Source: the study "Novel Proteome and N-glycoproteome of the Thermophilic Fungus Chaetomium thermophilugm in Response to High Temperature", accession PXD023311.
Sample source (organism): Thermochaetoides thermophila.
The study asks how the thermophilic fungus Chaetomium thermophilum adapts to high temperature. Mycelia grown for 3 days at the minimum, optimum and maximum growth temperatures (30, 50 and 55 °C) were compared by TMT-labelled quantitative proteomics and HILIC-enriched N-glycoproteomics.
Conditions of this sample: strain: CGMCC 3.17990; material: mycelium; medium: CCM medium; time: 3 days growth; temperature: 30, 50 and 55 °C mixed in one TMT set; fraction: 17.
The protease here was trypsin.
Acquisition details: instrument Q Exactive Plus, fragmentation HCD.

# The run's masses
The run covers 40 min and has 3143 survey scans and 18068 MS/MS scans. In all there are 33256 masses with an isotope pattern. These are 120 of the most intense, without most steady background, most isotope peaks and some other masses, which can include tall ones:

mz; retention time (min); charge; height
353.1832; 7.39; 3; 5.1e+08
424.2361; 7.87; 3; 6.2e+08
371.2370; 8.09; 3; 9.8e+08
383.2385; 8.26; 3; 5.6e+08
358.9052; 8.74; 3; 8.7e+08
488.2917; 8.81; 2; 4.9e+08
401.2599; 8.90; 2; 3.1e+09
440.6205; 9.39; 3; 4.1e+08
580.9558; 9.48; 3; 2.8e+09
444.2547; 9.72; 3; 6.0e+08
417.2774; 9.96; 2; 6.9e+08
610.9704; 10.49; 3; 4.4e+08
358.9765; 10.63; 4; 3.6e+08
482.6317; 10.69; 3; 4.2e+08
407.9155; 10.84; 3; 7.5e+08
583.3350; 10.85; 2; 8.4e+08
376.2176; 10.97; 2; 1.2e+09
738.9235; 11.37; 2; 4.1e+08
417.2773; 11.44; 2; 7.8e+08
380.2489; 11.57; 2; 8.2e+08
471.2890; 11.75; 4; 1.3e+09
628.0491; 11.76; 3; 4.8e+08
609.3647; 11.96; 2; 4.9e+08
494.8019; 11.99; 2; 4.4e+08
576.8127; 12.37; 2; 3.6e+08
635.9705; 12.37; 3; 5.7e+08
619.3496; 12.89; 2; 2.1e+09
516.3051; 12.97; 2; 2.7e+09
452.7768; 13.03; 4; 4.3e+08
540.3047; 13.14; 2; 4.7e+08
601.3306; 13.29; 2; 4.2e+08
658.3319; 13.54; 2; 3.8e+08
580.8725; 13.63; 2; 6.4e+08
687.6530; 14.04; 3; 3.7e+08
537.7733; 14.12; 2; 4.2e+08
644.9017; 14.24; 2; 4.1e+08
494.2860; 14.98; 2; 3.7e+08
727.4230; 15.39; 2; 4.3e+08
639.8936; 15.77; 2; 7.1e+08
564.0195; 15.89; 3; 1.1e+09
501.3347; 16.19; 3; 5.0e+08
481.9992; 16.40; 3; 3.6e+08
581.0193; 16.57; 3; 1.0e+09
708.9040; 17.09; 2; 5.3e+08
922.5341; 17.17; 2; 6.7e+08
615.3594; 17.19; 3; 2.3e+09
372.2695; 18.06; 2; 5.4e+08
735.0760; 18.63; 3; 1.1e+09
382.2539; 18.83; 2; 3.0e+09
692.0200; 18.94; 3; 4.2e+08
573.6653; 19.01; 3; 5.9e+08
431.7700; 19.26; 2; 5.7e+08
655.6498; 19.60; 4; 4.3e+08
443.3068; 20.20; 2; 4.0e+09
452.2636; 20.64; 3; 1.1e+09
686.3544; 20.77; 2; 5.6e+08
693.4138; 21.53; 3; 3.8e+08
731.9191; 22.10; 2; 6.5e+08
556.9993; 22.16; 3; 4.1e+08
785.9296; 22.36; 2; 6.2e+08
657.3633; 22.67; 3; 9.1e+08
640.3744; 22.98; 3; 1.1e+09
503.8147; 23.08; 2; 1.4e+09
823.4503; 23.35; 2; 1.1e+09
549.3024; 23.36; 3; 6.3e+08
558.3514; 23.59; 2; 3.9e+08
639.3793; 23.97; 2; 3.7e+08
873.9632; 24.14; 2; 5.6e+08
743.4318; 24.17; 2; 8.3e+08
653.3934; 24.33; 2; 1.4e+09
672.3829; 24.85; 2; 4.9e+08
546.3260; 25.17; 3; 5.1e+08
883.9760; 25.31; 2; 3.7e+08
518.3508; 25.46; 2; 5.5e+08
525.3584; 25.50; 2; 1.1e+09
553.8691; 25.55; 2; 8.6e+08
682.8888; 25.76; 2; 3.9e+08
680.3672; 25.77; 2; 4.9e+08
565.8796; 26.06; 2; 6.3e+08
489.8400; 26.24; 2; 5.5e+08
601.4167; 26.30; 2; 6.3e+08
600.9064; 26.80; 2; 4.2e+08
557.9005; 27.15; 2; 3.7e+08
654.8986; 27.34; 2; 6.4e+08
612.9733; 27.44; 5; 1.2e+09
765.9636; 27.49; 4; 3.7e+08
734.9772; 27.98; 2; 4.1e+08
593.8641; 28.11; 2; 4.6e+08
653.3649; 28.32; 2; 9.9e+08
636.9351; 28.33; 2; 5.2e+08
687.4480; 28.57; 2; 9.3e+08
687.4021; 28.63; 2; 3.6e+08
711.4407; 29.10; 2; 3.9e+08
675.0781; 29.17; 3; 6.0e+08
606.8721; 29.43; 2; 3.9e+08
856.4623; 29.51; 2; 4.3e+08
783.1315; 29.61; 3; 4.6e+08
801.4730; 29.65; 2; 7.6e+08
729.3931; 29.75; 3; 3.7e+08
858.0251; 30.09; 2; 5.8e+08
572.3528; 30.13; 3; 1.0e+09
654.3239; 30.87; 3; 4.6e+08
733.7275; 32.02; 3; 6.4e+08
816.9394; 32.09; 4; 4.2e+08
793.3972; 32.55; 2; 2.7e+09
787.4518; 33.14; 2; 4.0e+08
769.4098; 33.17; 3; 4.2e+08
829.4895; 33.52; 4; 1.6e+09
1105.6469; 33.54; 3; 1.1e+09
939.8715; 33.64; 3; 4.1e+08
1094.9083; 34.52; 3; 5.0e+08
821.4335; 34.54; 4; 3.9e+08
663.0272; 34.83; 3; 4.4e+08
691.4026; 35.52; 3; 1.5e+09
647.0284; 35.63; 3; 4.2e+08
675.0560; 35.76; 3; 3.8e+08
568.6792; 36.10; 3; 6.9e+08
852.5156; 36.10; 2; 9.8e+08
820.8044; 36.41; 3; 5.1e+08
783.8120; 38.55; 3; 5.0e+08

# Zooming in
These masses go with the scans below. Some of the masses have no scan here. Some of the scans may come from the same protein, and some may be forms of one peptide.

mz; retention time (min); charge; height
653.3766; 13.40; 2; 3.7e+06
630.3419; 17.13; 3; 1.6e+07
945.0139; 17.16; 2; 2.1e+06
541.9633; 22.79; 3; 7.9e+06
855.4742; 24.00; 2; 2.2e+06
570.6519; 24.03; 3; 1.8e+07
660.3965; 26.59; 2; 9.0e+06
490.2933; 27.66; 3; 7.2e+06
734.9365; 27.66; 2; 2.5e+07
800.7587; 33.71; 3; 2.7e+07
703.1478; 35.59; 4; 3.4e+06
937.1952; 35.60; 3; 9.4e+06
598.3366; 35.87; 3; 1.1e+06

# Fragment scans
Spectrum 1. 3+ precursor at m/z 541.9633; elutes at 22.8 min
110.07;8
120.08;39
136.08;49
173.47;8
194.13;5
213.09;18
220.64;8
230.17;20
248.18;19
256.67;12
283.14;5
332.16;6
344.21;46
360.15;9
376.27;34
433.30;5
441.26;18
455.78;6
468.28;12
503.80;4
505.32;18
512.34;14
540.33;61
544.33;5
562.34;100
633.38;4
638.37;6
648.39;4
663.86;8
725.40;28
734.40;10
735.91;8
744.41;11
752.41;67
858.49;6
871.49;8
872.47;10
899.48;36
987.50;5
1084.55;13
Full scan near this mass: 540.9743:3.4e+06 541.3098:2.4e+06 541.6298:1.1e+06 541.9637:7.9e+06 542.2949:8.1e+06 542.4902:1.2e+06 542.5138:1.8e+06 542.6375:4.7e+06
Interpreted peaks:
376.27 y1
505.32 y2
562.34 y3
725.40 y4
872.47 y5
987.50 y6
1084.55 y7
344.21 b1
441.26 b2
540.33 b3
752.41 b5
899.48 b6
544.33 y3-18
734.40 b5-18
512.34 a3
871.49 a6
213.09 int. PD
360.15 int. PDF
120.08 imm(F)
136.08 imm(Y)
230.17 intact tag
What it could be:
#1 (tmt)-NPVPDFYGEK(tmt), very strong
From: Presequence translocated-associated motor subunit PAM17 (CTHT_0055970, G0SC53, Chaetomium thermophilum)

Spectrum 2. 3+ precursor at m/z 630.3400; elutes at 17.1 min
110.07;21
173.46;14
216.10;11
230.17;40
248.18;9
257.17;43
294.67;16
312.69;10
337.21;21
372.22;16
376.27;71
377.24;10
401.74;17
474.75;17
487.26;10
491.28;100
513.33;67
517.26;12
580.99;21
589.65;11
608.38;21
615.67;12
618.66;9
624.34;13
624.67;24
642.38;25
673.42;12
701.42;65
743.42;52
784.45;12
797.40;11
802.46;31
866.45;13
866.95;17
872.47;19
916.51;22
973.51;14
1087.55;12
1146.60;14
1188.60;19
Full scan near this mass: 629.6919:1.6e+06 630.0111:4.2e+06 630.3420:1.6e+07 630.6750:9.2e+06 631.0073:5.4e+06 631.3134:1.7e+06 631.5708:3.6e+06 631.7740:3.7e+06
Interpreted peaks:
376.27 y1
513.33 y2
257.17 y2^2+
642.38 y3
743.42 y4
372.22 y4^2+
872.47 y5
973.51 y6
487.26 y6^2+
1087.55 y7
1188.60 y8
377.24 b1
491.28 b2
701.42 b4
802.46 b5
916.51 b6
1146.60 b8
312.69 y3-18^2+
784.45 b5-18
673.42 a4
624.34 precursor-18^3+
624.67 precursor-17^3+
216.10 int. TN
110.07 imm(H)
230.17 intact tag
What it could be:
#1 (tmt)-FNPITNTETEHK(tmt), very strong
From: Bud site selection protein (CTHT_0035890, G0S724, Chaetomium thermophilum)

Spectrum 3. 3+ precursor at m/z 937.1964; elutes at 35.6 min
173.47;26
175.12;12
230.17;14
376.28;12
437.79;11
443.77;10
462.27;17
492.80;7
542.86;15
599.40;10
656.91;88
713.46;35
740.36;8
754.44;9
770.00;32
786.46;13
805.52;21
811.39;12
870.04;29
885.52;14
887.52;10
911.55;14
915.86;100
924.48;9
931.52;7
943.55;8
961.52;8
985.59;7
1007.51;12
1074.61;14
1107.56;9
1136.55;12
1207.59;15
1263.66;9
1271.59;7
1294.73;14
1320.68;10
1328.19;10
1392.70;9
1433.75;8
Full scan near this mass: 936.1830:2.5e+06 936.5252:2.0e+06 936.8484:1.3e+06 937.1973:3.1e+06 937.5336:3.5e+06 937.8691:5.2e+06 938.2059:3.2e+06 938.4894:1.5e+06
Interpreted peaks:
175.12 y1
462.27 y4
740.36 y6
811.39 y7
924.48 y8
1271.59 y11
437.79 b4^2+
542.86 b6^2+
599.40 b7^2+
656.91 b8^2+
713.46 b9^2+
770.00 b10^2+
805.52 b11^2+
870.04 b12^2+
943.55 b13^2+
1007.51 y9-64
1136.55 y10-64
1207.59 y11-64
1320.68 y12-64
915.86 precursor-64^3+
931.52 precursor-17^3+
230.17 intact tag
What it could be:
#1 (tmt)-TVSK(tmt)PILDILAEM(ox)IAYDSSLR, very strong
From: Mitochondrial import receptor subunit TOM20 (CTHT_0034620, G0S6E4, Chaetomium thermophilum)

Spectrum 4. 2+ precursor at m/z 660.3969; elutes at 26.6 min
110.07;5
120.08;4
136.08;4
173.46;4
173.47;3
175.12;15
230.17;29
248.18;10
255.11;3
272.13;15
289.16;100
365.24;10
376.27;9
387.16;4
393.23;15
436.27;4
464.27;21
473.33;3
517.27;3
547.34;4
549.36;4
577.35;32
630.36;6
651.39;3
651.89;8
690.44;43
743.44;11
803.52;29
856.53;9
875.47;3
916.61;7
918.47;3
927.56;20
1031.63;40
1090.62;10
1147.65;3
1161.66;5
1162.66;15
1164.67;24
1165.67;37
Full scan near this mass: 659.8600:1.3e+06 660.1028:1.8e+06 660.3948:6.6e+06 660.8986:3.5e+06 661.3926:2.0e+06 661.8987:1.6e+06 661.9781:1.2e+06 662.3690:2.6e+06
Interpreted peaks:
175.12 y1
289.16 y2
517.27 y4
630.36 y5
743.44 y6
856.53 y7
927.56 y8
393.23 b1
464.27 b2
577.35 b3
690.44 b4
803.52 b5
916.61 b6
1031.63 b7
272.13 y2-17
387.16 y3-17
365.24 a1
436.27 a2
549.36 a3
651.39 precursor-18^2+
651.89 precursor-17^2+
136.08 imm(Y)
230.17 intact tag
What it could be:
#1 (tmt)-YAIIIIDNR, very strong
From: DUF833 domain-containing protein (CTHT_0044750, G0S968, Chaetomium thermophilum)

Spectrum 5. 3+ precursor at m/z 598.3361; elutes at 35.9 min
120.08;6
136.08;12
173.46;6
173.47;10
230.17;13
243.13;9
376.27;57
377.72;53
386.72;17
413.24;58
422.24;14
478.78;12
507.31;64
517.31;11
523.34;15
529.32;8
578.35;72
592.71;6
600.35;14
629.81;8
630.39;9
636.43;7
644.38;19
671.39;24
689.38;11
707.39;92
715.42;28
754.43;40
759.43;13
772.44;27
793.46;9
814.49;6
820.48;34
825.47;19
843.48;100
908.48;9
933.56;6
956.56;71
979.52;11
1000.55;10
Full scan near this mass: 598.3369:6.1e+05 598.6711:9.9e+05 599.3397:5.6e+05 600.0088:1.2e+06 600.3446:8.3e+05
Interpreted peaks:
517.31 y4
630.39 y5
793.46 y6
908.48 y7
979.52 y8
644.38 b4
715.42 b5
814.49 b6
1000.55 b8
136.08 imm(Y)
230.17 intact tag
What it could be:
#1 (tmt)-TVVDAVADYLTQIR, strong
From: Putative hsp70 family protein (CTHT_0013860, G0S1J8, Chaetomium thermophilum)

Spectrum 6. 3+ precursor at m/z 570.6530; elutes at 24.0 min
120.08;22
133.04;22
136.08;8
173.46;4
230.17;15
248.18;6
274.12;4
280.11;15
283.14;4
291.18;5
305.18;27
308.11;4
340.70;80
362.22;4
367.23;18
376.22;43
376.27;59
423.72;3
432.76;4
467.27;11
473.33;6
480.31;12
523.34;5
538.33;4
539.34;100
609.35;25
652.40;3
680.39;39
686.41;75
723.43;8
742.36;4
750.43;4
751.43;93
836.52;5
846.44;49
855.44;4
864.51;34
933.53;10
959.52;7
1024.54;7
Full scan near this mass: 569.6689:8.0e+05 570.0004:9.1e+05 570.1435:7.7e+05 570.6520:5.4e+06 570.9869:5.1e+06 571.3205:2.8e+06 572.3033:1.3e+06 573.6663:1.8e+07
Interpreted peaks:
376.27 y1
539.34 y2
686.41 y3
846.44 y4
423.72 y4^2+
959.52 y5
367.23 b1
480.31 b2
609.35 b3
305.18 b3^2+
680.39 b4
340.70 b4^2+
751.43 b5
376.22 b5^2+
864.51 b6
432.76 b6^2+
1024.54 b7
652.40 a4
723.43 a5
836.52 a6
274.12 int. LC(cam)
280.11 int. C(cam)F-28
308.11 int. C(cam)F
120.08 imm(F)
133.04 imm(C(cam))
136.08 imm(Y)
230.17 intact tag
What it could be:
#1 (tmt)-HLEAALC(cam)FYK(tmt), very strong
From: Mitochondrial import receptor subunit TOM20 (CTHT_0034620, G0S6E4, Chaetomium thermophilum)

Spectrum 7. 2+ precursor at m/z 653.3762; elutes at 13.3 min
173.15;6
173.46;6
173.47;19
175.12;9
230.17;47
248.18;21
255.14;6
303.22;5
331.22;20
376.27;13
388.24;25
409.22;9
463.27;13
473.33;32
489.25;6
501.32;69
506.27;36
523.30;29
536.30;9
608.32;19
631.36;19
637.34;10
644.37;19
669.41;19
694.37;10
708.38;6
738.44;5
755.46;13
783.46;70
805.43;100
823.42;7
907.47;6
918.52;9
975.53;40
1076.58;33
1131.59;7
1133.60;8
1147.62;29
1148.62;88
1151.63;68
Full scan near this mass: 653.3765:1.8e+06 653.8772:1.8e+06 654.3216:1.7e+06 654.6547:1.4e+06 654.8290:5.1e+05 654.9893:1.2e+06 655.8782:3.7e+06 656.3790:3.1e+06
Interpreted peaks:
175.12 y1
523.30 y5
637.34 y6
708.38 y7
805.43 y8
918.52 y9
975.53 y10
331.22 b1
388.24 b2
501.32 b3
669.41 b5
783.46 b6
255.14 y2-17
409.22 y4-17
506.27 y5-17
303.22 a1
473.33 a3
755.46 a6
644.37 precursor-18^2+
230.17 intact tag
What it could be:
#1 (tmt)-TGLPANPPGPR, very strong
From: Transcription initiation factor TFIID subunit 4 (CTHT_0006710, G0RYH5, Chaetomium thermophilum)

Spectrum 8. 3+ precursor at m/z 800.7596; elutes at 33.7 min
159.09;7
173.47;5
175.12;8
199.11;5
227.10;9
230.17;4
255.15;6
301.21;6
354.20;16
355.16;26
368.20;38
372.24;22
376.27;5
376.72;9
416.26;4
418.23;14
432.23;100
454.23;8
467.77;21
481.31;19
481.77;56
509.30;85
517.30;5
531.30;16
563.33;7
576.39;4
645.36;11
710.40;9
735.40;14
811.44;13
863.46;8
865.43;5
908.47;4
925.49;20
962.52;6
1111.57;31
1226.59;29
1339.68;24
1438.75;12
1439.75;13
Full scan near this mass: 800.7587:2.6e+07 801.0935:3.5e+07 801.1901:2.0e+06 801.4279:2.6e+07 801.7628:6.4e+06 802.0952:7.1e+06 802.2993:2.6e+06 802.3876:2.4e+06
Interpreted peaks:
175.12 y1
416.26 y3
563.33 y4
710.40 y5
811.44 y6
925.49 y7
1111.57 y8
1226.59 y9
1339.68 y10
1438.75 y11
301.21 b1
372.24 b2
509.30 b3
255.15 b3^2+
735.40 b5
368.20 b5^2+
863.46 b6
432.23 b6^2+
962.52 b7
481.77 b7^2+
531.30 b8^2+
645.36 b10^2+
908.47 y7-17
481.31 a3
199.11 int. PE-28
227.10 int. PE
355.16 int. PEQ
454.23 int. PEQV
159.09 imm(W)
230.17 intact tag
1439.75 y11 iso1
What it could be:
#1 (tmt)-AAHPEQVVLDWNTFFQLR, very strong
From: Presequence translocated-associated motor subunit PAM17 (CTHT_0055970, G0SC53, Chaetomium thermophilum)

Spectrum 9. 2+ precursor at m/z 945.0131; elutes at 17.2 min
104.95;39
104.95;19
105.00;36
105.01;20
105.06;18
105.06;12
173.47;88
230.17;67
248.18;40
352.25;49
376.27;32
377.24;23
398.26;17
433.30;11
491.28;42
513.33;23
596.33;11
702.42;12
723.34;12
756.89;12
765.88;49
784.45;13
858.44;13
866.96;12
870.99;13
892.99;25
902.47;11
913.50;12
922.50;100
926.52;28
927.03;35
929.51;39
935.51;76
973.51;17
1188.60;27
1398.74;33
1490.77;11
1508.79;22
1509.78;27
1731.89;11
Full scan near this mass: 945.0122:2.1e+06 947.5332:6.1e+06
The same neutral mass as scan 2, at another charge and at about the same time. Shared peaks include scan 2's b1, b2, y1, y2, y6 and y8.
Interpreted peaks:
376.27 y1
513.33 y2
973.51 y6
1188.60 y8
1398.74 y10
756.89 y11^2+
377.24 b1
491.28 b2
784.45 b5-18
230.17 intact tag
What it could be:
#1 (tmt)-FNPITNTETEHK(tmt), very strong
From: Bud site selection protein (CTHT_0035890, G0S724, Chaetomium thermophilum)

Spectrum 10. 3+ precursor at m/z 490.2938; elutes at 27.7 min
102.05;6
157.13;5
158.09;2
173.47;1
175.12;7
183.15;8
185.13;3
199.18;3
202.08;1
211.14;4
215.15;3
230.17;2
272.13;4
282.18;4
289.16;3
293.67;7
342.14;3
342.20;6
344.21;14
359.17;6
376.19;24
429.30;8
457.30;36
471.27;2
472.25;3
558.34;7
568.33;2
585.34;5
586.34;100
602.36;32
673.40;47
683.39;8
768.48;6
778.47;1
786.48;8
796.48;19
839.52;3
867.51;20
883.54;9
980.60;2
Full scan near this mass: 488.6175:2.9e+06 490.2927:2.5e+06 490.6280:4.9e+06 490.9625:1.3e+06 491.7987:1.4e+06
Interpreted peaks:
175.12 y1
289.16 y2
376.19 y3
602.36 y5
673.40 y6
786.48 y7
883.54 y8
344.21 b1
457.30 b2
586.34 b3
683.39 b4
796.48 b5
867.51 b6
980.60 b7
158.09 y1-17
272.13 y2-17
359.17 y3-17
471.27 y4-18
472.25 y4-17
585.34 y5-17
568.33 b3-18
778.47 b5-18
429.30 a2
558.34 a3
768.48 a5
839.52 a6
157.13 int. LA-28
183.15 int. PL-28
185.13 int. LA
202.08 int. SN
211.14 int. PL
282.18 int. PLA
102.05 imm(E)
230.17 intact tag
What it could be:
#1 (tmt)-NIEPLAIISNR, very strong
From: DUF833 domain-containing protein (CTHT_0044750, G0S968, Chaetomium thermophilum)

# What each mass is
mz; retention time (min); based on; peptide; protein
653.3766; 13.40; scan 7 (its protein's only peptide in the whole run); (tmt)-TGLPANPPGPR; Transcription initiation factor TFIID subunit 4 (G0RYH5) (rests on one peptide)
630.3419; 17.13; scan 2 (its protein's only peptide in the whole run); (tmt)-FNPITNTETEHK(tmt); Bud site selection protein (G0S724) (rests on one peptide)
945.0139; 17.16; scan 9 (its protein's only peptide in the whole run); (tmt)-FNPITNTETEHK(tmt); Bud site selection protein (G0S724) (rests on one peptide)
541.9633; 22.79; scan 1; (tmt)-NPVPDFYGEK(tmt); Presequence translocated-associated motor subunit PAM17 (G0SC53)
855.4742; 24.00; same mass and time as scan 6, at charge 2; (tmt)-HLEAALC(cam)FYK(tmt); Mitochondrial import receptor subunit TOM20 (G0S6E4)
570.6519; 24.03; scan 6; (tmt)-HLEAALC(cam)FYK(tmt); Mitochondrial import receptor subunit TOM20 (G0S6E4)
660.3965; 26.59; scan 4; (tmt)-YAIIIIDNR; DUF833 domain-containing protein (G0S968)
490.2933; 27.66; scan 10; (tmt)-NIEPLAIISNR; DUF833 domain-containing protein (G0S968)
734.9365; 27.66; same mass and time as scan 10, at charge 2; (tmt)-NIEPLAIISNR; DUF833 domain-containing protein (G0S968)
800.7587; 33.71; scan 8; (tmt)-AAHPEQVVLDWNTFFQLR; Presequence translocated-associated motor subunit PAM17 (G0SC53)
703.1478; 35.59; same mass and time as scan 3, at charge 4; (tmt)-TVSK(tmt)PILDILAEM(ox)IAYDSSLR; Mitochondrial import receptor subunit TOM20 (G0S6E4)
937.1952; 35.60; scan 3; (tmt)-TVSK(tmt)PILDILAEM(ox)IAYDSSLR; Mitochondrial import receptor subunit TOM20 (G0S6E4)
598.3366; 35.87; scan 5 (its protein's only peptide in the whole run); (tmt)-TVVDAVADYLTQIR; Putative hsp70 family protein (G0S1J8) (rests on one peptide)

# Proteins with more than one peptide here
- Scans 1 and 8: 2 peptides of Presequence translocated-associated motor subunit PAM17 (CTHT_0055970, G0SC53, Chaetomium thermophilum). These scans cover residues 113-130 and 235-244 of its 269 residues.
- Scans 3 and 6: 2 peptides of Mitochondrial import receptor subunit TOM20 (CTHT_0034620, G0S6E4, Chaetomium thermophilum). These scans cover residues 109-118 and 136-156 of its 185 residues.
- Scans 4 and 10: 2 peptides of DUF833 domain-containing protein (CTHT_0044750, G0S968, Chaetomium thermophilum). These scans cover residues 13-21 and 168-178 of its 369 residues.